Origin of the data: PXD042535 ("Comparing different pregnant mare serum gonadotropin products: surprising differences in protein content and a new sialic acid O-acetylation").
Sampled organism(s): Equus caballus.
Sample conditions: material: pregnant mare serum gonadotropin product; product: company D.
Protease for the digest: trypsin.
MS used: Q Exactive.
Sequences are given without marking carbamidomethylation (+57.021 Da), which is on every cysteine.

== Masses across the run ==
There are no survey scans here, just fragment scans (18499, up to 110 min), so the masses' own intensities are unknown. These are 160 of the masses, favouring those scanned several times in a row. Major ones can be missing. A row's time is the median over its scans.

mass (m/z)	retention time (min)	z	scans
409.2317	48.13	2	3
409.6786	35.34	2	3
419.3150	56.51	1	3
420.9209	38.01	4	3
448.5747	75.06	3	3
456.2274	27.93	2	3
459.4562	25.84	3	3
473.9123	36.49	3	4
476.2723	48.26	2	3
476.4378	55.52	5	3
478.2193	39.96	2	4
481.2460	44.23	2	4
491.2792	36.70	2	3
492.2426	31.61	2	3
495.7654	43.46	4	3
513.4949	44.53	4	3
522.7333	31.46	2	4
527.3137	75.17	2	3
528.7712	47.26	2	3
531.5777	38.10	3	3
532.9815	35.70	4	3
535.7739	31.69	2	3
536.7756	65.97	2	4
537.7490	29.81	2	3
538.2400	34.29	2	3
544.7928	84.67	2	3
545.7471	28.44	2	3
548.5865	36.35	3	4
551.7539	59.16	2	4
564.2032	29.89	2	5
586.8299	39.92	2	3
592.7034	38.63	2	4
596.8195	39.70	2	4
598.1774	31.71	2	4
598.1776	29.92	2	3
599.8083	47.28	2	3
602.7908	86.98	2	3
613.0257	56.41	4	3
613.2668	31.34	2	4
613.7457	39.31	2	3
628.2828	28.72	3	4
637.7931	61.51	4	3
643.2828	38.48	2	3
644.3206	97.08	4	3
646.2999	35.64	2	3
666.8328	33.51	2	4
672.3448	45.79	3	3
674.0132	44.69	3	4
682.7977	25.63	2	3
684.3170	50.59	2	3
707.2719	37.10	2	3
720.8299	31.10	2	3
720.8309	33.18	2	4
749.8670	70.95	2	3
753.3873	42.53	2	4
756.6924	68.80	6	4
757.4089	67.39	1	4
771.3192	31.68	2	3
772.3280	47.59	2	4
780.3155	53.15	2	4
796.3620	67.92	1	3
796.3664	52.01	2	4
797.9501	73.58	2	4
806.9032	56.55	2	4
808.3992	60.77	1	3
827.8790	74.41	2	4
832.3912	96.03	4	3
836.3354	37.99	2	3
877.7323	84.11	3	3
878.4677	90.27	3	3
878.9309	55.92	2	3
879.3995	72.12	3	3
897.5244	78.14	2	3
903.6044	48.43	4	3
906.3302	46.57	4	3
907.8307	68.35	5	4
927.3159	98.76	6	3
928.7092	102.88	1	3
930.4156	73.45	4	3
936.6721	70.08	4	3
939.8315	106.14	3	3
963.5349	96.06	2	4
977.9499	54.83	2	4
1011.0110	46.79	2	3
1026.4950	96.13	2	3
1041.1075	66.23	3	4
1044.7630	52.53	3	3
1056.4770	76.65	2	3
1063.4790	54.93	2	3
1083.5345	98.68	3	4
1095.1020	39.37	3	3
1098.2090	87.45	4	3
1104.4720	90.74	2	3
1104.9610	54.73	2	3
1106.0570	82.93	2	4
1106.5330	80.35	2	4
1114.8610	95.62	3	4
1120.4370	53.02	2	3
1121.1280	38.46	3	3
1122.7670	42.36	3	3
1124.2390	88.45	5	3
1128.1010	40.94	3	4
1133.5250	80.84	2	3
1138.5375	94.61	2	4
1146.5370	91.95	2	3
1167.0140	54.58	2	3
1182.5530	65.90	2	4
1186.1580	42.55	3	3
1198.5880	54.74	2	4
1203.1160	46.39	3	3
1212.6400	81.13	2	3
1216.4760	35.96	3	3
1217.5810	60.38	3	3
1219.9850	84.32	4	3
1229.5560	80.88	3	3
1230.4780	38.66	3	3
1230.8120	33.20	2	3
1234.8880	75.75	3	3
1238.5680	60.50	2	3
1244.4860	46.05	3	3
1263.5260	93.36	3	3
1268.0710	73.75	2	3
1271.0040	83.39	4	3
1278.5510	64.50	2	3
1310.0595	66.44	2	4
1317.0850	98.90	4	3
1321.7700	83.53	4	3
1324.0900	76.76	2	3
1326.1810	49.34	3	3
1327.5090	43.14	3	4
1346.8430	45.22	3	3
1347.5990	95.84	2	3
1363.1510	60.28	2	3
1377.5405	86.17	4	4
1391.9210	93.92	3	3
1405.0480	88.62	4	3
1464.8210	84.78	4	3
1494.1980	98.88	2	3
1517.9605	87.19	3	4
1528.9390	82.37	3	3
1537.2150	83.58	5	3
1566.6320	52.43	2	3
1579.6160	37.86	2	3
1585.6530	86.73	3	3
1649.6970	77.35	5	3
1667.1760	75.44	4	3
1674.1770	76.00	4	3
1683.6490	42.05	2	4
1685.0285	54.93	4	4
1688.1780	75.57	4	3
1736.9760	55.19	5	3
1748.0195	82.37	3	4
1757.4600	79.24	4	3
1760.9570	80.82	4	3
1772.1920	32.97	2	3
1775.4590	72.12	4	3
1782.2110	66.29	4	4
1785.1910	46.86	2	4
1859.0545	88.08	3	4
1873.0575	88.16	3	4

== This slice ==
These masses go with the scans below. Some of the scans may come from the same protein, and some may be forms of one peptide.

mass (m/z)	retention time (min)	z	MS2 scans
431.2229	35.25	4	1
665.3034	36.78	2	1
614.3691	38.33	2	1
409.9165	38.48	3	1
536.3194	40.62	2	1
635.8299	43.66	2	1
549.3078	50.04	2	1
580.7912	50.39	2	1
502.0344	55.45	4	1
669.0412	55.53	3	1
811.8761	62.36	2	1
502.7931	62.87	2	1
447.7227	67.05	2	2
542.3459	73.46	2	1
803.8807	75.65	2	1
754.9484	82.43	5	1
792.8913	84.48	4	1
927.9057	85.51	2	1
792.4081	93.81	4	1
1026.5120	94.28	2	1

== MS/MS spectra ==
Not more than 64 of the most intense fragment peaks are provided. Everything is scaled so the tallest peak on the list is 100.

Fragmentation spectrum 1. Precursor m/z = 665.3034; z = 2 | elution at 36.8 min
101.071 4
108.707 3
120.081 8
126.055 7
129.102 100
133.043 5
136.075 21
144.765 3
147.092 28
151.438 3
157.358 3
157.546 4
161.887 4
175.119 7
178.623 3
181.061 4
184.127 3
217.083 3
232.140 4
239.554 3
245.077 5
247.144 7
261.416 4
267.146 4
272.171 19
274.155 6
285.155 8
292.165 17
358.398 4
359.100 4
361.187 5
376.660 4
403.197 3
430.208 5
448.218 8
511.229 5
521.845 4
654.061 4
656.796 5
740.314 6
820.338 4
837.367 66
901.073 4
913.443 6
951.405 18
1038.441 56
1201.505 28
Proposed peptides:
* KYSNPSNCFGR: confident, 99%
Peaks accounted for:
101.071 4 none
108.707 3 none
120.081 8 immonium F
126.055 7 none
129.102 100 none
133.043 5 immonium C(cam)
136.075 21 immonium Y
144.765 3 none
147.092 28 none
151.438 3 none
157.358 3 none
157.546 4 none
161.887 4 none
175.119 7 y1
178.623 3 none
181.061 4 none
184.127 3 none
217.083 3 none
232.140 4 y2
239.554 3 none
245.077 5 none
247.144 7 none
261.416 4 none
267.146 4 none
272.171 19 none
274.155 6 b2-H2O
285.155 8 none
292.165 17 b2
358.398 4 none
359.100 4 none
361.187 5 b3-H2O
376.660 4 none
403.197 3 none
430.208 5 none
448.218 8 none
511.229 5 none
521.845 4 none
654.061 4 none
656.796 5 prec-NH3++
740.314 6 y6
820.338 4 y7-NH3
837.367 66 y7
901.073 4 none
913.443 6 none
951.405 18 b8
1038.441 56 y9
1201.505 28 y10

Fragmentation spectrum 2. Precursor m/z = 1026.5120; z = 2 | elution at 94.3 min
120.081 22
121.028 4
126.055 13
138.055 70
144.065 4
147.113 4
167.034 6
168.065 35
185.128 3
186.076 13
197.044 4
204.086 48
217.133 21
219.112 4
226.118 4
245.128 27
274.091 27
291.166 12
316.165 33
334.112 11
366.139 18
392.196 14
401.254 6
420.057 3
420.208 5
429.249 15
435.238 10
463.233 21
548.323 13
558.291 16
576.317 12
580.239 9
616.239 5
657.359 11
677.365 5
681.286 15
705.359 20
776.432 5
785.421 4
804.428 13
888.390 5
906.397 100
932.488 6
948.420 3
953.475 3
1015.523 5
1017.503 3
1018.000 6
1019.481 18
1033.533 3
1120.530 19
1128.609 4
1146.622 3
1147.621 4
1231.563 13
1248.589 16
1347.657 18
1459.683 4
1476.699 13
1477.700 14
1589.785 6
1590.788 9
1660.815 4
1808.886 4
Proposed peptides:
* FPFALEVQTLPQTCEGSK: confident, 99%
Peaks accounted for:
120.081 22 immonium F
121.028 4 none
126.055 13 none
138.055 70 none
144.065 4 none
147.113 4 y1
167.034 6 none
168.065 35 none
185.128 3 int. AL
186.076 13 none
197.044 4 none
204.086 48 none
217.133 21 a2
219.112 4 int. FA
226.118 4 int. PQ
245.128 27 b2
274.091 27 none
291.166 12 y3
316.165 33 int. PFA
334.112 11 none
366.139 18 none
392.196 14 b3
401.254 6 none
420.057 3 none
420.208 5 y4
429.249 15 int. PFAL
435.238 10 a4
463.233 21 b4
548.323 13 a5
558.291 16 int. PFALE
576.317 12 b5
580.239 9 y5
616.239 5 int. PQTCE
657.359 11 int. PFALEV
677.365 5 a6
681.286 15 y6
705.359 20 b6
776.432 5 a7
785.421 4 none
804.428 13 b7
888.390 5 y8-H2O
906.397 100 y8
932.488 6 b8
948.420 3 none
953.475 3 none
1015.523 5 b9-H2O
1017.503 3 prec-H2O++
1018.000 6 prec-NH3++
1019.481 18 y9
1033.533 3 b9
1120.530 19 y10
1128.609 4 b10-H2O
1146.622 3 b10
1147.621 4 b10 isotope
1231.563 13 y11-NH3
1248.589 16 y11
1347.657 18 y12
1459.683 4 y13-NH3
1476.699 13 y13
1477.700 14 y13 isotope
1589.785 6 y14
1590.788 9 y14 isotope
1660.815 4 y15
1808.886 4 none

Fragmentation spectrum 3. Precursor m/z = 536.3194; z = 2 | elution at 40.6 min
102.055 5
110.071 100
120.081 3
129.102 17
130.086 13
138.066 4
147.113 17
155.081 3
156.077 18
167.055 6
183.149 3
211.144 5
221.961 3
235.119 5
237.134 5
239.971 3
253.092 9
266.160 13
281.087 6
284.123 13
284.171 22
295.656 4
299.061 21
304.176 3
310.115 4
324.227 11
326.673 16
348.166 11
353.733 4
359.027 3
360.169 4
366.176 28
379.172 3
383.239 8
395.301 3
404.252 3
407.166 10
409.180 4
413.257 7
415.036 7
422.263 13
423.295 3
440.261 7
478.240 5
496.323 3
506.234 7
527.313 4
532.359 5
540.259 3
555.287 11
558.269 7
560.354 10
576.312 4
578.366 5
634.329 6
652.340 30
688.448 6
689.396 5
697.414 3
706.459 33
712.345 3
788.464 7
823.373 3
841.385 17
Proposed peptides:
* LDHPLLVHK: confident, 99%
Peaks accounted for:
102.055 5 none
110.071 100 immonium H
120.081 3 none
129.102 17 y1-H2O
130.086 13 y1-NH3
138.066 4 none
147.113 17 y1
155.081 3 none
156.077 18 none
167.055 6 none
183.149 3 int. PL-CO
211.144 5 int. PL
221.961 3 none
235.119 5 int. HP
237.134 5 int. VH
239.971 3 none
253.092 9 int. DH
266.160 13 y2-H2O
281.087 6 none
284.123 13 none
284.171 22 y2
295.656 4 none
299.061 21 none
304.176 3 none
310.115 4 none
324.227 11 int. PLL
326.673 16 none
348.166 11 b3-H2O
353.733 4 y6++
359.027 3 none
360.169 4 none
366.176 28 b3
379.172 3 none
383.239 8 y3
395.301 3 none
404.252 3 none
407.166 10 none
409.180 4 none
413.257 7 none
415.036 7 none
422.263 13 y7++
423.295 3 int. PLLV
440.261 7 none
478.240 5 none
496.323 3 y4
506.234 7 none
527.313 4 prec-H2O++
532.359 5 none
540.259 3 none
555.287 11 none
558.269 7 none
560.354 10 int. PLLVH
576.312 4 b5
578.366 5 none
634.329 6 none
652.340 30 none
688.448 6 none
689.396 5 b6
697.414 3 none
706.459 33 y6
712.345 3 none
788.464 7 b7
823.373 3 none
841.385 17 none

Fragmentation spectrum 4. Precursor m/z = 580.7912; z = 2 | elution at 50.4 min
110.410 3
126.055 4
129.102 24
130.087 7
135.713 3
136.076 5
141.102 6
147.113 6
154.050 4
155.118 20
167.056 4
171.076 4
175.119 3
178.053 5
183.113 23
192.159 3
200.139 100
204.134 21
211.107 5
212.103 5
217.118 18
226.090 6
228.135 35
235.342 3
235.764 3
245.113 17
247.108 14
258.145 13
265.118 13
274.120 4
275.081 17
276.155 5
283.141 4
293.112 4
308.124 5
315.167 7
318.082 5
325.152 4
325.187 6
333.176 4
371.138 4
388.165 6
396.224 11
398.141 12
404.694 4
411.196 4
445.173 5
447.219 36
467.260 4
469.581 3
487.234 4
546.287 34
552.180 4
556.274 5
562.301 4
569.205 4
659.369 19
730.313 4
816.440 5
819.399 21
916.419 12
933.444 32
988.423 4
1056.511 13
Proposed peptides:
* NLNCIVNEGK: confident, 99%
Peaks accounted for:
110.410 3 none
126.055 4 none
129.102 24 y1-H2O
130.087 7 y1-NH3
135.713 3 none
136.076 5 none
141.102 6 none
147.113 6 y1
154.050 4 none
155.118 20 none
167.056 4 none
171.076 4 none
175.119 3 none
178.053 5 none
183.113 23 none
192.159 3 none
200.139 100 a2
204.134 21 y2
211.107 5 b2-NH3
212.103 5 none
217.118 18 none
226.090 6 none
228.135 35 b2
235.342 3 none
235.764 3 none
245.113 17 none
247.108 14 none
258.145 13 none
265.118 13 none
274.120 4 int. CI
275.081 17 int. NC
276.155 5 none
283.141 4 none
293.112 4 none
308.124 5 none
315.167 7 y3-H2O
318.082 5 none
325.152 4 b3-NH3
325.187 6 none
333.176 4 y3
371.138 4 none
388.165 6 int. LNC
396.224 11 none
398.141 12 none
404.694 4 none
411.196 4 none
445.173 5 none
447.219 36 y4
467.260 4 none
469.581 3 none
487.234 4 int. NCIV
546.287 34 y5
552.180 4 none
556.274 5 none
562.301 4 none
569.205 4 none
659.369 19 y6
730.313 4 none
816.440 5 none
819.399 21 y7
916.419 12 y8-NH3
933.444 32 y8
988.423 4 none
1056.511 13 none

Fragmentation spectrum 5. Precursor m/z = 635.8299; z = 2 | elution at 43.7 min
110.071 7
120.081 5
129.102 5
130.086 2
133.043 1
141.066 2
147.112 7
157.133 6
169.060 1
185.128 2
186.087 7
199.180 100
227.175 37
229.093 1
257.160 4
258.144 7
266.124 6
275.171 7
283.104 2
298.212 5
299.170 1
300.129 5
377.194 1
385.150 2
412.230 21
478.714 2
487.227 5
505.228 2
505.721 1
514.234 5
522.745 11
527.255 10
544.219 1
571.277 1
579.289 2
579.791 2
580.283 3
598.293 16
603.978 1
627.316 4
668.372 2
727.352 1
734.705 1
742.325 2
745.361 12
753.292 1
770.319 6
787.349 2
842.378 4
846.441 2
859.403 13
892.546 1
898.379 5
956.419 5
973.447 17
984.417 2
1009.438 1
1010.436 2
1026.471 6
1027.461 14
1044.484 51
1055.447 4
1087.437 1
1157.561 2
Proposed peptides:
* LIANNFADHQK: confident, 99%
Peaks accounted for:
110.071 7 immonium H
120.081 5 immonium F
129.102 5 y1-H2O
130.086 2 y1-NH3
133.043 1 none
141.066 2 none
147.112 7 y1
157.133 6 int. IA-CO
169.060 1 none
185.128 2 int. IA
186.087 7 int. AN
199.180 100 a2
227.175 37 b2
229.093 1 int. NN
257.160 4 y2-H2O
258.144 7 y2-NH3
266.124 6 int. HQ
275.171 7 y2
283.104 2 none
298.212 5 b3
299.170 1 int. IAN
300.129 5 int. ANN
377.194 1 none
385.150 2 none
412.230 21 y3
478.714 2 y8-NH3++
487.227 5 y8++
505.228 2 none
505.721 1 none
514.234 5 y9-NH3++
522.745 11 y9++
527.255 10 y4
544.219 1 none
571.277 1 none
579.289 2 y10++
579.791 2 y10++ isotope
580.283 3 y5-H2O
598.293 16 y5
603.978 1 none
627.316 4 prec-NH3++
668.372 2 none
727.352 1 y6-H2O
734.705 1 none
742.325 2 none
745.361 12 y6
753.292 1 none
770.319 6 none
787.349 2 none
842.378 4 y7-NH3
846.441 2 none
859.403 13 y7
892.546 1 none
898.379 5 none
956.419 5 y8-NH3
973.447 17 y8
984.417 2 none
1009.438 1 none
1010.436 2 none
1026.471 6 y9-H2O
1027.461 14 y9-NH3
1044.484 51 y9
1055.447 4 none
1087.437 1 none
1157.561 2 y10

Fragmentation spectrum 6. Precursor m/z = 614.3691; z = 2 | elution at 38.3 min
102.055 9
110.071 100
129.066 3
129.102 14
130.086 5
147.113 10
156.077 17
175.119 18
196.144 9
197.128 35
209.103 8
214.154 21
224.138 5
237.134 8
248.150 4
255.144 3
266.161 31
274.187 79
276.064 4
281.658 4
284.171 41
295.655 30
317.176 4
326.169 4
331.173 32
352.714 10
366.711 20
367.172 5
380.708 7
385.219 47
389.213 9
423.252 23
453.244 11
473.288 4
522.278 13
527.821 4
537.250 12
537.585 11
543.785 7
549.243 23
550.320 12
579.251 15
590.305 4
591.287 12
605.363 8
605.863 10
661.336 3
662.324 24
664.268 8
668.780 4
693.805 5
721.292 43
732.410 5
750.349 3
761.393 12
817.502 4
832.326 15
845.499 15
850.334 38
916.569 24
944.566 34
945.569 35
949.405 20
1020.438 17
Relative to scan 3, this peptide measures about 156.10 Da heavier. Recurring here: that scan's y1 and y2. Moved by the same mass: that scan's b3 to 522.278 (b4 here), b5 to 732.410 (b6 here), b6 to 845.499 (b7 here), b7 to 944.566 (b8 here).
Proposed peptides:
* RLDHPLLVHK: confident, 99%
Peaks accounted for:
102.055 9 none
110.071 100 immonium H
129.066 3 none
129.102 14 y1-H2O
130.086 5 y1-NH3
147.113 10 y1
156.077 17 none
175.119 18 none
196.144 9 none
197.128 35 none
209.103 8 none
214.154 21 none
224.138 5 none
237.134 8 none
248.150 4 none
255.144 3 none
266.161 31 y2-H2O
274.187 79 none
276.064 4 none
281.658 4 none
284.171 41 y2
295.655 30 none
317.176 4 none
326.169 4 none
331.173 32 none
352.714 10 none
366.711 20 b6++
367.172 5 none
380.708 7 none
385.219 47 b3
389.213 9 none
423.252 23 b7++
453.244 11 none
473.288 4 none
522.278 13 b4
527.821 4 none
537.250 12 none
537.585 11 none
543.785 7 none
549.243 23 none
550.320 12 none
579.251 15 none
590.305 4 none
591.287 12 none
605.363 8 prec-H2O++
605.863 10 prec-H2O++ isotope
661.336 3 none
662.324 24 none
664.268 8 none
668.780 4 none
693.805 5 none
721.292 43 none
732.410 5 b6
750.349 3 none
761.393 12 none
817.502 4 a7
832.326 15 none
845.499 15 b7
850.334 38 none
916.569 24 a8
944.566 34 b8
945.569 35 b8 isotope
949.405 20 none
1020.438 17 none

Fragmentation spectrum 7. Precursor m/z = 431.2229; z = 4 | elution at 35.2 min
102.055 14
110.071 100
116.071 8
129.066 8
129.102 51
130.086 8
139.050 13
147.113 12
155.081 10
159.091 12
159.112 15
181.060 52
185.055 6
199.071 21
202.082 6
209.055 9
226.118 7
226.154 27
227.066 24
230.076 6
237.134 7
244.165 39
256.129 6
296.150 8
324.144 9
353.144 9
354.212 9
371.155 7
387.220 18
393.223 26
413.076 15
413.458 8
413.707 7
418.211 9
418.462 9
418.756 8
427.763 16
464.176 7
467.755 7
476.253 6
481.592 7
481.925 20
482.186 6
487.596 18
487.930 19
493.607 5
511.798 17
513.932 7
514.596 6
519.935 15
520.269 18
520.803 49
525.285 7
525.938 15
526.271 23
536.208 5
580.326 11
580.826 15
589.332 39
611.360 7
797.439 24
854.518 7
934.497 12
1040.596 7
Proposed peptides:
* EDNSVHWTRPQKPK: probable, 90%
Peaks accounted for:
102.055 14 a1
110.071 100 immonium H
116.071 8 none
129.066 8 none
129.102 51 y1-H2O
130.086 8 y1-NH3
139.050 13 none
147.113 12 y1
155.081 10 none
159.091 12 immonium W
159.112 15 none
181.060 52 none
185.055 6 none
199.071 21 none
202.082 6 int. NS
209.055 9 none
226.118 7 int. PQ
226.154 27 y2-H2O
227.066 24 b2-H2O
230.076 6 int. DN
237.134 7 int. VH
244.165 39 y2
256.129 6 none
296.150 8 int. HW-CO
324.144 9 int. HW
353.144 9 none
354.212 9 int. PQK
371.155 7 none
387.220 18 none
393.223 26 y9+++
413.076 15 none
413.458 8 none
413.707 7 none
418.211 9 none
418.462 9 none
418.756 8 y7-H2O++
427.763 16 y7++
464.176 7 none
467.755 7 none
476.253 6 none
481.592 7 none
481.925 20 none
482.186 6 none
487.596 18 none
487.930 19 none
493.607 5 none
511.798 17 y8-H2O++
513.932 7 none
514.596 6 none
519.935 15 none
520.269 18 none
520.803 49 y8++
525.285 7 none
525.938 15 none
526.271 23 none
536.208 5 none
580.326 11 y9-H2O++
580.826 15 y9-H2O++ isotope
589.332 39 y9++
611.360 7 none
797.439 24 none
854.518 7 y7
934.497 12 none
1040.596 7 y8

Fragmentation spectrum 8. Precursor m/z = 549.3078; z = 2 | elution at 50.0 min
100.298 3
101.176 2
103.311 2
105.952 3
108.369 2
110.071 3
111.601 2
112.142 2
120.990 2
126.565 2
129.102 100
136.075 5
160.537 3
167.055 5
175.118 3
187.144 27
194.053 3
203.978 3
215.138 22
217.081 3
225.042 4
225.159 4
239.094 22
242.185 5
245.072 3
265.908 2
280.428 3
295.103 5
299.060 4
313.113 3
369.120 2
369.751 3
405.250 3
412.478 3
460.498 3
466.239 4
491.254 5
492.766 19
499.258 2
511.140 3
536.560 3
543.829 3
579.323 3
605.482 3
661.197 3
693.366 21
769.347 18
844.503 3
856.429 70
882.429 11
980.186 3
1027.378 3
Proposed peptides:
* LKYNIQYR: probable, 95%
Peaks accounted for:
100.298 3 none
101.176 2 none
103.311 2 none
105.952 3 none
108.369 2 none
110.071 3 none
111.601 2 none
112.142 2 none
120.990 2 none
126.565 2 none
129.102 100 none
136.075 5 immonium Y
160.537 3 none
167.055 5 none
175.118 3 y1
187.144 27 none
194.053 3 none
203.978 3 none
215.138 22 none
217.081 3 none
225.042 4 none
225.159 4 b2-NH3
239.094 22 none
242.185 5 b2
245.072 3 none
265.908 2 none
280.428 3 none
295.103 5 none
299.060 4 none
313.113 3 none
369.120 2 none
369.751 3 none
405.250 3 b3
412.478 3 none
460.498 3 none
466.239 4 y3
491.254 5 none
492.766 19 y7++
499.258 2 none
511.140 3 none
536.560 3 none
543.829 3 none
579.323 3 y4
605.482 3 none
661.197 3 none
693.366 21 y5
769.347 18 none
844.503 3 none
856.429 70 y6
882.429 11 none
980.186 3 none
1027.378 3 none

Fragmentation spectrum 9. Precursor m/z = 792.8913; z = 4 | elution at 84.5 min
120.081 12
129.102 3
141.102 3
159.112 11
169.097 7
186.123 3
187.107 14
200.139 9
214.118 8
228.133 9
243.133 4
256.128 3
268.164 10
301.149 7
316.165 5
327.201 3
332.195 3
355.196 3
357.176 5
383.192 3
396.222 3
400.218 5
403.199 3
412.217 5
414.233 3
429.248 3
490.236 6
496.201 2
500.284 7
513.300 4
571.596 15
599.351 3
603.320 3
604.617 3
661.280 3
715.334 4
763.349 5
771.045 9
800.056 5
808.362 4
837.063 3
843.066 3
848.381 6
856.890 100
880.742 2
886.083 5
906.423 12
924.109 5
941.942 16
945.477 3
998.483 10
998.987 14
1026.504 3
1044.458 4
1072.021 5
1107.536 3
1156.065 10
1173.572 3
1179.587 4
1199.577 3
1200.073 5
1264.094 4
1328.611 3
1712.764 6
Proposed peptides:
* VSVNLEESPAFLAVPGEKEQGSHCISGNGR: confident, 99%
Peaks accounted for:
120.081 12 immonium F
129.102 3 none
141.102 3 none
159.112 11 a2
169.097 7 b2-H2O
186.123 3 int. VN-CO
187.107 14 b2
200.139 9 int. NL-CO
214.118 8 int. VN
228.133 9 int. NL
243.133 4 int. LE
256.128 3 int. SPA
268.164 10 b3-H2O
301.149 7 int. SVN
316.165 5 int. PAF
327.201 3 int. VNL
332.195 3 int. AFL
355.196 3 none
357.176 5 int. NLE
383.192 3 b4-NH3
396.222 3 none
400.218 5 b4
403.199 3 y4
412.217 5 int. PGEK
414.233 3 int. SVNL
429.248 3 int. PAFL
490.236 6 y5
496.201 2 none
500.284 7 int. PAFLA
513.300 4 b5
571.596 15 y16+++
599.351 3 int. PAFLAV
603.320 3 y6
604.617 3 y17+++
661.280 3 none
715.334 4 y13++
763.349 5 y7
771.045 9 y22+++
800.056 5 y23+++
808.362 4 y15++
837.063 3 none
843.066 3 y24+++
848.381 6 y16-NH3++
856.890 100 y16++
880.742 2 none
886.083 5 y25+++
906.423 12 y17++
924.109 5 none
941.942 16 y18++
945.477 3 none
998.483 10 y19++
998.987 14 y19++ isotope
1026.504 3 b10
1044.458 4 y10
1072.021 5 y20++
1107.536 3 y21++
1156.065 10 y22++
1173.572 3 b11
1179.587 4 none
1199.577 3 y23++
1200.073 5 y23++ isotope
1264.094 4 y24++
1328.611 3 y25++
1712.764 6 y16

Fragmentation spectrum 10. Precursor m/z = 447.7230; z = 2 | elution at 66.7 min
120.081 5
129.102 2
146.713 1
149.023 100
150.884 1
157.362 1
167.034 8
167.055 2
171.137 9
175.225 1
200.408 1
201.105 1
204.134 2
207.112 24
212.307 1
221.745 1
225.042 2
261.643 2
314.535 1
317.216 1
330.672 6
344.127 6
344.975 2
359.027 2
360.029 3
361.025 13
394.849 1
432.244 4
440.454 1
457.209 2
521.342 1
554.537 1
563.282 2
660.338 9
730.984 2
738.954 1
Proposed peptides:
* SFPMDIGK: confident, 99%
Peaks accounted for:
120.081 5 immonium F
129.102 2 y1-H2O
146.713 1 none
149.023 100 none
150.884 1 none
157.362 1 none
167.034 8 none
167.055 2 none
171.137 9 none
175.225 1 none
200.408 1 none
201.105 1 none
204.134 2 y2
207.112 24 a2
212.307 1 none
221.745 1 none
225.042 2 none
261.643 2 none
314.535 1 none
317.216 1 y3
330.672 6 y6++
344.127 6 int. PMD
344.975 2 none
359.027 2 none
360.029 3 none
361.025 13 none
394.849 1 none
432.244 4 y4
440.454 1 none
457.209 2 int. PMDI
521.342 1 none
554.537 1 none
563.282 2 y5
660.338 9 y6
730.984 2 none
738.954 1 none

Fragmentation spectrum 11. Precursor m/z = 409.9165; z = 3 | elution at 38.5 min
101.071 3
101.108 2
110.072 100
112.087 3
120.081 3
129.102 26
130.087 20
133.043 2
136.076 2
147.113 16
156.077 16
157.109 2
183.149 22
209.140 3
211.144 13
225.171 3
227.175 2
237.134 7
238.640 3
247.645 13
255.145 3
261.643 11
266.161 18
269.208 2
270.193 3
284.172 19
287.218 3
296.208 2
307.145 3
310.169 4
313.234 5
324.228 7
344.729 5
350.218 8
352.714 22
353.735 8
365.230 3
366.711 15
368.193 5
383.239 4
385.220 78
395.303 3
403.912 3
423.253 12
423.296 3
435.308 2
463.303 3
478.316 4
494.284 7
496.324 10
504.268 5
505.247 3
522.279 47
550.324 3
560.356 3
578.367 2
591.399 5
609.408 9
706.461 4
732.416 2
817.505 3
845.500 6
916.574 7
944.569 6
Same neutral mass as scan 6, at another charge and at about the same time. Recurring here: scan 6's b4, b6, b6++, b7, b7++, b8, y1 and y2.
Proposed peptides:
* RLDHPLLVHK: confident, 99%
Peaks accounted for:
101.071 3 none
101.108 2 immonium K
110.072 100 immonium H
112.087 3 immonium R-NH3
120.081 3 none
129.102 26 y1-H2O
130.087 20 y1-NH3
133.043 2 none
136.076 2 none
147.113 16 y1
156.077 16 none
157.109 2 none
183.149 22 int. PL-CO
209.140 3 int. VH-CO
211.144 13 int. PL
225.171 3 none
227.175 2 int. LL
237.134 7 int. VH
238.640 3 none
247.645 13 none
255.145 3 none
261.643 11 b4++
266.161 18 y2-H2O
269.208 2 none
270.193 3 b2
284.172 19 y2
287.218 3 none
296.208 2 none
307.145 3 none
310.169 4 b5++
313.234 5 none
324.228 7 int. PLL
344.729 5 none
350.218 8 int. LVH
352.714 22 none
353.735 8 y6++
365.230 3 y3-H2O
366.711 15 b6++
368.193 5 b3-NH3
383.239 4 y3
385.220 78 b3
395.303 3 none
403.912 3 prec-H2O+++
423.253 12 b7++
423.296 3 int. PLLV
435.308 2 none
463.303 3 int. LLVH
478.316 4 y4-H2O
494.284 7 a4
496.324 10 y4
504.268 5 b4-H2O
505.247 3 b4-NH3
522.279 47 b4
550.324 3 none
560.356 3 int. PLLVH
578.367 2 none
591.399 5 none
609.408 9 y5
706.461 4 y6
732.416 2 b6
817.505 3 a7
845.500 6 b7
916.574 7 a8
944.569 6 b8

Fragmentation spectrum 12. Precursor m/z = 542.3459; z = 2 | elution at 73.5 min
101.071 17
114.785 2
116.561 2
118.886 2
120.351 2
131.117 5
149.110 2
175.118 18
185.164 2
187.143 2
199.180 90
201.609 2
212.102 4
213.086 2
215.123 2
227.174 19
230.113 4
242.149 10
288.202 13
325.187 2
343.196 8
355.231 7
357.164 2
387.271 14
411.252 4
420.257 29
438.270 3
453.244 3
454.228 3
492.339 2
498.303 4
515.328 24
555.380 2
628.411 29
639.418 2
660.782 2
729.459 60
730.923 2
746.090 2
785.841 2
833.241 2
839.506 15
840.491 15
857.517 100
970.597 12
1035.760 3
Proposed peptides:
* IIQTLQVIR: confident, 99%
Peaks accounted for:
101.071 17 immonium Q
114.785 2 none
116.561 2 none
118.886 2 none
120.351 2 none
131.117 5 none
149.110 2 none
175.118 18 y1
185.164 2 none
187.143 2 none
199.180 90 a2
201.609 2 none
212.102 4 int. QT-H2O
213.086 2 none
215.123 2 none
227.174 19 b2
230.113 4 int. QT
242.149 10 int. IQ
288.202 13 y2
325.187 2 int. IQT-H2O
343.196 8 int. IQT
355.231 7 b3
357.164 2 none
387.271 14 y3
411.252 4 none
420.257 29 y7-H2O++
438.270 3 b4-H2O
453.244 3 none
454.228 3 none
492.339 2 none
498.303 4 y4-NH3
515.328 24 y4
555.380 2 none
628.411 29 y5
639.418 2 none
660.782 2 none
729.459 60 y6
730.923 2 none
746.090 2 none
785.841 2 none
833.241 2 none
839.506 15 y7-H2O
840.491 15 y7-NH3
857.517 100 y7
970.597 12 y8
1035.760 3 none

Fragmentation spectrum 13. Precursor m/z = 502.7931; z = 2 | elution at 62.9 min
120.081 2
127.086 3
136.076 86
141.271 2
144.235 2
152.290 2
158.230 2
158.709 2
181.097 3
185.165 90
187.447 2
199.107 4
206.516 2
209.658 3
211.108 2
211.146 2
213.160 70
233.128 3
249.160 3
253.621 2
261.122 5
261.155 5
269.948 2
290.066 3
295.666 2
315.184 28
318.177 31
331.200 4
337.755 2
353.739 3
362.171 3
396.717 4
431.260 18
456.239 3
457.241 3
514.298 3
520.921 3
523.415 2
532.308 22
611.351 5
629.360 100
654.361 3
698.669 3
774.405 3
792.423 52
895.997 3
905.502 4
Proposed peptides:
* VLYPTLGGGK: confident, 99%
Peaks accounted for:
120.081 2 none
127.086 3 none
136.076 86 immonium Y
141.271 2 none
144.235 2 none
152.290 2 none
158.230 2 none
158.709 2 none
181.097 3 int. PT-H2O
185.165 90 a2
187.447 2 none
199.107 4 int. PT
206.516 2 none
209.658 3 none
211.108 2 none
211.146 2 none
213.160 70 b2
233.128 3 int. YP-CO
249.160 3 none
253.621 2 none
261.122 5 int. YP
261.155 5 y3
269.948 2 none
290.066 3 none
295.666 2 none
315.184 28 y7++
318.177 31 y4
331.200 4 none
337.755 2 none
353.739 3 none
362.171 3 int. YPT
396.717 4 y8++
431.260 18 y5
456.239 3 none
457.241 3 none
514.298 3 y6-H2O
520.921 3 none
523.415 2 none
532.308 22 y6
611.351 5 y7-H2O
629.360 100 y7
654.361 3 none
698.669 3 none
774.405 3 none
792.423 52 y8
895.997 3 none
905.502 4 y9

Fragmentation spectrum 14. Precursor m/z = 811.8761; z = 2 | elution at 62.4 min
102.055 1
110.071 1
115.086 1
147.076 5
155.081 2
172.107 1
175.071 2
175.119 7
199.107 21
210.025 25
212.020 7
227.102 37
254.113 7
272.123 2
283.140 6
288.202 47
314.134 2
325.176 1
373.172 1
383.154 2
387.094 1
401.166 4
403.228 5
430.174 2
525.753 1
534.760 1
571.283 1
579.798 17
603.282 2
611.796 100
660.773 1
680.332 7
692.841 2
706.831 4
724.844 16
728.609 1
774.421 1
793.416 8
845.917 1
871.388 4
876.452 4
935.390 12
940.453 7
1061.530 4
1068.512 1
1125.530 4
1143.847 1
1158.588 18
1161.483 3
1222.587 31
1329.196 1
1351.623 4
Proposed peptides:
* SSPEPGQM[Oxidation]LNYDLR: confident, 99%
Peaks accounted for:
102.055 1 immonium E
110.071 1 none
115.086 1 none
147.076 5 a2
155.081 2 int. PG
172.107 1 none
175.071 2 b2
175.119 7 y1
199.107 21 int. PE-CO
210.025 25 none
212.020 7 none
227.102 37 int. PE
254.113 7 b3-H2O
272.123 2 b3
283.140 6 int. PGQ
288.202 47 y2
314.134 2 int. SPE
325.176 1 none
373.172 1 a4
383.154 2 b4-H2O
387.094 1 none
401.166 4 b4
403.228 5 y3
430.174 2 int. PGQM[Oxidation]
525.753 1 y8-H2O++
534.760 1 y8++
571.283 1 none
579.798 17 y10-CH4SO++
603.282 2 y10-NH3++
611.796 100 y10++
660.773 1 none
680.332 7 y5
692.841 2 y12-CH4SO++
706.831 4 none
724.844 16 y12++
728.609 1 none
774.421 1 none
793.416 8 y6
845.917 1 none
871.388 4 none
876.452 4 y7-CH4SO
935.390 12 none
940.453 7 y7
1061.530 4 y9-CH4SO
1068.512 1 y8
1125.530 4 y9
1143.847 1 none
1158.588 18 y10-CH4SO
1161.483 3 none
1222.587 31 y10
1329.196 1 none
1351.623 4 y11

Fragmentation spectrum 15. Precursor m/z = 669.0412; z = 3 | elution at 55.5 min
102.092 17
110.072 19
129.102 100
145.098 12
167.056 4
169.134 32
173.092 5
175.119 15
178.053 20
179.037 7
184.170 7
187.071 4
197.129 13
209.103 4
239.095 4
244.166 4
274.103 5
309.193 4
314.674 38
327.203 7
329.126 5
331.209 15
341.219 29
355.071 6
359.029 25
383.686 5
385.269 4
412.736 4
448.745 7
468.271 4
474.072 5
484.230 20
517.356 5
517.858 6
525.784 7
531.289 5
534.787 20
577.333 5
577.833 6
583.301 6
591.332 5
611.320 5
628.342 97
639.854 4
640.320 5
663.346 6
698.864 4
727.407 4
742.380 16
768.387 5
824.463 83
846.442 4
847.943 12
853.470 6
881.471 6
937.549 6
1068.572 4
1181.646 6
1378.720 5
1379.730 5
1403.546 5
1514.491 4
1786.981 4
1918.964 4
Proposed peptides:
* TAKPTKPAASDLPVPAEGVR: probable, 90%
Peaks accounted for:
102.092 17 none
110.072 19 none
129.102 100 none
145.098 12 a2
167.056 4 none
169.134 32 int. PV-CO
173.092 5 b2
175.119 15 y1
178.053 20 none
179.037 7 none
184.170 7 none
187.071 4 int. EG
197.129 13 int. PV
209.103 4 none
239.095 4 none
244.166 4 none
274.103 5 int. ASD
309.193 4 int. KPT-H2O
314.674 38 y6++
327.203 7 int. KPT
329.126 5 none
331.209 15 y3
341.219 29 none
355.071 6 none
359.029 25 none
383.686 5 none
385.269 4 none
412.736 4 y8++
448.745 7 none
468.271 4 b10-H2O++
474.072 5 none
484.230 20 none
517.356 5 none
517.858 6 none
525.784 7 b11-H2O++
531.289 5 y5
534.787 20 b11++
577.333 5 none
577.833 6 none
583.301 6 none
591.332 5 b12++
611.320 5 y6-NH3
628.342 97 y6
639.854 4 b13++
640.320 5 none
663.346 6 none
698.864 4 none
727.407 4 y7
742.380 16 none
768.387 5 none
824.463 83 y8
846.442 4 none
847.943 12 none
853.470 6 none
881.471 6 none
937.549 6 y9
1068.572 4 b11
1181.646 6 b12
1378.720 5 y14
1379.730 5 y14 isotope
1403.546 5 none
1514.491 4 none
1786.981 4 none
1918.964 4 none

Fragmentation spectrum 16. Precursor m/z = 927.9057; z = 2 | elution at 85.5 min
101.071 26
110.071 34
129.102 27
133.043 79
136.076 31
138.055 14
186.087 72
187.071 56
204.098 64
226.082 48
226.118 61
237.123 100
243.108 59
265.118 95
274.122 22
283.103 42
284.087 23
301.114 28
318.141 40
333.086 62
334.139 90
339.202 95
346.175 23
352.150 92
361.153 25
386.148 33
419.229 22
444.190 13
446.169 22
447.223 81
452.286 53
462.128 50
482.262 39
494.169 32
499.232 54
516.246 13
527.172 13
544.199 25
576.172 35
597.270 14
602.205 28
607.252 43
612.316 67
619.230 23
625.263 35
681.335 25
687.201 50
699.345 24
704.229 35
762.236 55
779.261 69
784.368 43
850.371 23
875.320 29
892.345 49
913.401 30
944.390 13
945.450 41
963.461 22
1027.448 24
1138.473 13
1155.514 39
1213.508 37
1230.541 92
Proposed peptides:
* TYSLCPQLLCGDENQG: confident, 99%
Peaks accounted for:
101.071 26 immonium Q
110.071 34 none
129.102 27 none
133.043 79 immonium C(cam)
136.076 31 immonium Y
138.055 14 none
186.087 72 y2-H2O
187.071 56 y2-NH3
204.098 64 y2
226.082 48 none
226.118 61 int. PQ
237.123 100 a2
243.108 59 int. NQ
265.118 95 b2
274.122 22 int. LC
283.103 42 none
284.087 23 none
301.114 28 y3-NH3
318.141 40 y3
333.086 62 int. CGD
334.139 90 b3-H2O
339.202 95 int. PQL
346.175 23 none
352.150 92 b3
361.153 25 int. SLC
386.148 33 int. CPQ
419.229 22 none
444.190 13 none
446.169 22 int. LCGD
447.223 81 b4-H2O
452.286 53 int. PQLL
462.128 50 int. CGDE
482.262 39 none
494.169 32 none
499.232 54 int. LCPQ
516.246 13 none
527.172 13 none
544.199 25 y5-H2O
576.172 35 none
597.270 14 a5
602.205 28 y6-NH3
607.252 43 b5-H2O
612.316 67 int. PQLLC
619.230 23 y6
625.263 35 b5
681.335 25 none
687.201 50 none
699.345 24 none
704.229 35 none
762.236 55 y7-NH3
779.261 69 y7
784.368 43 none
850.371 23 b7
875.320 29 y8-NH3
892.345 49 y8
913.401 30 none
944.390 13 none
945.450 41 b8-H2O
963.461 22 b8
1027.448 24 none
1138.473 13 none
1155.514 39 none
1213.508 37 y11-NH3
1230.541 92 y11

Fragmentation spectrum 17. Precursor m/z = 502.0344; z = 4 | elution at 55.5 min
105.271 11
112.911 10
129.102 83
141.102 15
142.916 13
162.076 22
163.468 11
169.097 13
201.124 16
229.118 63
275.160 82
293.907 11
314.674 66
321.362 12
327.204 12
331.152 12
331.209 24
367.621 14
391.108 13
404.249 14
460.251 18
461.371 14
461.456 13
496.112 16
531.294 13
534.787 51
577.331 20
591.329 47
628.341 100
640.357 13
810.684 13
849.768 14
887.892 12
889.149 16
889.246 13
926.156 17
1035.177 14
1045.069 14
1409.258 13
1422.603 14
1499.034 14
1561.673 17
The same neutral mass as scan 15, at another charge and at about the same time. Shared peaks include scan 15's b11++, b12++, y3, y6 and y6++.
Proposed peptides:
* TAKPTKPAASDLPVPAEGVR: probable, 90%
Peaks accounted for:
105.271 11 none
112.911 10 none
129.102 83 none
141.102 15 none
142.916 13 none
162.076 22 none
163.468 11 none
169.097 13 none
201.124 16 none
229.118 63 none
275.160 82 none
293.907 11 none
314.674 66 y6++
321.362 12 none
327.204 12 int. KPT
331.152 12 none
331.209 24 y3
367.621 14 none
391.108 13 none
404.249 14 none
460.251 18 y4
461.371 14 none
461.456 13 none
496.112 16 none
531.294 13 none
534.787 51 b11++
577.331 20 none
591.329 47 b12++
628.341 100 y6
640.357 13 none
810.684 13 none
849.768 14 none
887.892 12 none
889.149 16 none
889.246 13 none
926.156 17 none
1035.177 14 none
1045.069 14 none
1409.258 13 none
1422.603 14 none
1499.034 14 none
1561.673 17 none

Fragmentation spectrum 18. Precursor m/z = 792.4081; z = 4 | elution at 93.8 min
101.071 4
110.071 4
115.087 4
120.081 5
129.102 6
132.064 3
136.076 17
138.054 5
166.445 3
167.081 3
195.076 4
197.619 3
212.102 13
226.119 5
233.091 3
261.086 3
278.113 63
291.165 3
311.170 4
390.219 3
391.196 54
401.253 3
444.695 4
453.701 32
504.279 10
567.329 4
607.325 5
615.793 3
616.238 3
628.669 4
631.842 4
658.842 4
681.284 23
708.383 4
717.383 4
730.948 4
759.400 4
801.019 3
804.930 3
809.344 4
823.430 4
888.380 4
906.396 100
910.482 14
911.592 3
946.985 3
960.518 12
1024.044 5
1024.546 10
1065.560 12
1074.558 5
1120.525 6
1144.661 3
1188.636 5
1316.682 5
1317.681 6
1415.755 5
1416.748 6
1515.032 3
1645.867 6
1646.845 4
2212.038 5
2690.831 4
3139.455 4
Relative to scan 2, the neutral mass is about 1114.59 Da heavier. The peaks in common include scan 2's y3, y6, y8 and y10.
Proposed peptides:
* YNILPEKEKFPFALEVQTLPQTCEGSK: probable, 90%
Peaks accounted for:
101.071 4 immonium Q
110.071 4 none
115.087 4 none
120.081 5 immonium F
129.102 6 y1-H2O
132.064 3 none
136.076 17 immonium Y
138.054 5 none
166.445 3 none
167.081 3 none
195.076 4 none
197.619 3 none
212.102 13 none
226.119 5 int. PQ
233.091 3 none
261.086 3 b2-NH3
278.113 63 b2
291.165 3 y3
311.170 4 none
390.219 3 none
391.196 54 b3
401.253 3 none
444.695 4 y8-H2O++
453.701 32 y8++
504.279 10 b4
567.329 4 none
607.325 5 b15+++
615.793 3 y11-H2O++
616.238 3 int. PQTCE
628.669 4 none
631.842 4 b10++
658.842 4 none
681.284 23 y6
708.383 4 none
717.383 4 none
730.948 4 none
759.400 4 int. PEKEKF
801.019 3 none
804.930 3 none
809.344 4 y7
823.430 4 none
888.380 4 y8-H2O
906.396 100 y8
910.482 14 b15++
911.592 3 none
946.985 3 none
960.518 12 none
1024.044 5 b17++
1024.546 10 b17++ isotope
1065.560 12 b18-H2O++
1074.558 5 none
1120.525 6 y10
1144.661 3 none
1188.636 5 none
1316.682 5 none
1317.681 6 none
1415.755 5 none
1416.748 6 none
1515.032 3 none
1645.867 6 none
1646.845 4 none
2212.038 5 none
2690.831 4 none
3139.455 4 none

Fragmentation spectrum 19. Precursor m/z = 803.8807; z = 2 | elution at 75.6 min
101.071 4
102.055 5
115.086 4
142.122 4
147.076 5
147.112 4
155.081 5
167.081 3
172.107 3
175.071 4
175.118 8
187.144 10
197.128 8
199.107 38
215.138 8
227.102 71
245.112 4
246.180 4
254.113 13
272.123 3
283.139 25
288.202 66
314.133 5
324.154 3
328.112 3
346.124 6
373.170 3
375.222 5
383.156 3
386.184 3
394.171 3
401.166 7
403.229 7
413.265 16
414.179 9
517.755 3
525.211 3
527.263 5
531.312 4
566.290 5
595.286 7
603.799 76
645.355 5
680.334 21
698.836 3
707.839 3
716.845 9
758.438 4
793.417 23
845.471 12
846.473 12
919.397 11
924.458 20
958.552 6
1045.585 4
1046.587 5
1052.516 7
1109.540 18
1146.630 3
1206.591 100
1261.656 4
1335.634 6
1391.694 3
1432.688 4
Compared with scan 14, this peptide measures about 15.99 Da lighter. The peaks in common include scan 14's b2, b3, b4, y1, y2, y3, y5 and y6. Moved by the same mass, divided by the ion's charge: scan 14's y7 to 924.458, y8 to 1052.516, y9 to 1109.540, y10 to 1206.591, y10++ to 603.799.
Proposed peptides:
* SSPEPGQMLNYDLR: confident, 99%
Peaks accounted for:
101.071 4 immonium Q
102.055 5 immonium E
115.086 4 none
142.122 4 none
147.076 5 a2
147.112 4 none
155.081 5 int. PG
167.081 3 none
172.107 3 none
175.071 4 b2
175.118 8 y1
187.144 10 none
197.128 8 none
199.107 38 int. PE-CO
215.138 8 none
227.102 71 int. PE
245.112 4 none
246.180 4 none
254.113 13 b3-H2O
272.123 3 b3
283.139 25 int. PGQ
288.202 66 y2
314.133 5 int. SPE
324.154 3 int. PEP
328.112 3 none
346.124 6 none
373.170 3 a4
375.222 5 none
383.156 3 b4-H2O
386.184 3 none
394.171 3 none
401.166 7 b4
403.229 7 y3
413.265 16 none
414.179 9 int. PGQM
517.755 3 y8-H2O++
525.211 3 none
527.263 5 int. PGQML
531.312 4 none
566.290 5 y4
595.286 7 y10-NH3++
603.799 76 y10++
645.355 5 none
680.334 21 y5
698.836 3 none
707.839 3 y12-H2O++
716.845 9 y12++
758.438 4 none
793.417 23 y6
845.471 12 none
846.473 12 none
919.397 11 none
924.458 20 y7
958.552 6 none
1045.585 4 none
1046.587 5 none
1052.516 7 y8
1109.540 18 y9
1146.630 3 none
1206.591 100 y10
1261.656 4 none
1335.634 6 y11
1391.694 3 none
1432.688 4 y12

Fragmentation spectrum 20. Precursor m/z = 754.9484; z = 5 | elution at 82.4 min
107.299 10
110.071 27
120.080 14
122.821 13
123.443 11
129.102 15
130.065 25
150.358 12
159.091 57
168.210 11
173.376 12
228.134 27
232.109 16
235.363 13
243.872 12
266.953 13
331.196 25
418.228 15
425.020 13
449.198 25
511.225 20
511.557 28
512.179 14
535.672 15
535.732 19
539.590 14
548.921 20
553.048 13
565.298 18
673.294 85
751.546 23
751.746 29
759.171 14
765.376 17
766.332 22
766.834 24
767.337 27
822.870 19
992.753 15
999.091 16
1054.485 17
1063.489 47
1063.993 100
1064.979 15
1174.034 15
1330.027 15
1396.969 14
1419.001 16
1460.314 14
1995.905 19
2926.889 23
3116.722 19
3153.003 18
Proposed peptides:
* HKDHSPCHAFQWLSEENEEAHHTANLVFSPSK at M+1: possible, 40%
* HKDHSPCHAFQWLSEEN[Deamidated]EEAHHTANLVFSPSK: unlikely, 10%
* HKDHSPCHAFQWLSEENEEAHHTAN[Deamidated]LVFSPSK: unlikely, 10%
Either deamidation, or the instrument picked a heavier isotope.
Peaks accounted for, taking the likeliest candidate:
107.299 10 none
110.071 27 immonium H
120.080 14 immonium F
122.821 13 none
123.443 11 none
129.102 15 y1-H2O
130.065 25 none
150.358 12 none
159.091 57 immonium W
168.210 11 none
173.376 12 none
228.134 27 none
232.109 16 none
235.363 13 none
243.872 12 none
266.953 13 none
331.196 25 y3
418.228 15 y4
425.020 13 none
449.198 25 b11+++
511.225 20 b12+++
511.557 28 b12+++ isotope
512.179 14 none
535.672 15 none
535.732 19 b9++
539.590 14 none
548.921 20 b13+++
553.048 13 none
565.298 18 y5
673.294 85 b11++
751.546 23 none
751.746 29 none
759.171 14 none
765.376 17 none
766.332 22 b12++
766.834 24 b12++ isotope
767.337 27 b12++ 2nd isotope
822.870 19 b13++
992.753 15 none
999.091 16 none
1054.485 17 y19-H2O++
1063.489 47 y19++
1063.993 100 y19++ isotope
1064.979 15 none
1174.034 15 none
1330.027 15 none
1396.969 14 none
1419.001 16 none
1460.314 14 none
1995.905 19 none
2926.889 23 none
3116.722 19 none
3153.003 18 none

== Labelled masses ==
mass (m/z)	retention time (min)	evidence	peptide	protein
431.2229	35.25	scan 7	EDNSVHWTRPQKPK	A2M
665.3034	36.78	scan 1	KYSNPSNCFGR	A2M
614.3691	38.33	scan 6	RLDHPLLVHK	Coagulation factor V (F7DZ01)
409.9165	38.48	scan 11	RLDHPLLVHK	Coagulation factor V (F7DZ01)
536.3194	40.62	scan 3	LDHPLLVHK	Coagulation factor V (F7DZ01)
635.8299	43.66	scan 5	LIANNFADHQK	Coagulation factor V (F7DZ01)
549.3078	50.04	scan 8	LKYNIQYR	IL6ST
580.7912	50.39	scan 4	NLNCIVNEGK	IL6ST
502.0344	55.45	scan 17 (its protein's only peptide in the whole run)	TAKPTKPAASDLPVPAEGVR	CALD1 (rests on one peptide)
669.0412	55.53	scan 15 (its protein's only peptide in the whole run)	TAKPTKPAASDLPVPAEGVR	CALD1 (rests on one peptide)
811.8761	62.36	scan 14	SSPEPGQM[Oxidation]LNYDLR	Coagulation factor V (F7DZ01)
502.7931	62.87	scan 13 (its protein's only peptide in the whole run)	VLYPTLGGGK	CD68 (rests on one peptide)
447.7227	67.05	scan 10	SFPMDIGK	Coagulation factor V (F7DZ01)
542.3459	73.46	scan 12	IIQTLQVIR	PPBP
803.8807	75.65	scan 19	SSPEPGQMLNYDLR	Coagulation factor V (F7DZ01)
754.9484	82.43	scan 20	HKDHSPCHAFQWLSEENEEAHHTANLVFSPSK at M+1 (only a guess)	A2M, if the peptide is right
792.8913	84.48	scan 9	VSVNLEESPAFLAVPGEKEQGSHCISGNGR	A2M
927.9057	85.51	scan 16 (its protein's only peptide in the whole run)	TYSLCPQLLCGDENQG	APOC4 (rests on one peptide)
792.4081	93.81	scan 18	YNILPEKEKFPFALEVQTLPQTCEGSK	A2M
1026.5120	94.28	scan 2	FPFALEVQTLPQTCEGSK	A2M

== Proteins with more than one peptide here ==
- Scans 1, 2, 7, 9 and 18: 5 peptides of Alpha-2-macroglobulin (A2M, F6RI47). These scans cover residues 271-281, 827-856, 1180-1193 and 1332-1358 of its 1476 residues. Scan 20 may belong here too.
- Scans 3, 5, 6, 10, 11, 14 and 19: 5 peptides of Coagulation factor V (F5, F7DZ01). These scans cover residues 786-796, 1045-1054, 1130-1143 and 1146-1153 of its 2266 residues.
- Scans 4 and 8: 2 peptides of Interleukin-6 receptor subunit beta (IL6ST, F7CFP8). These scans cover residues 154-163 and 278-285 of its 942 residues.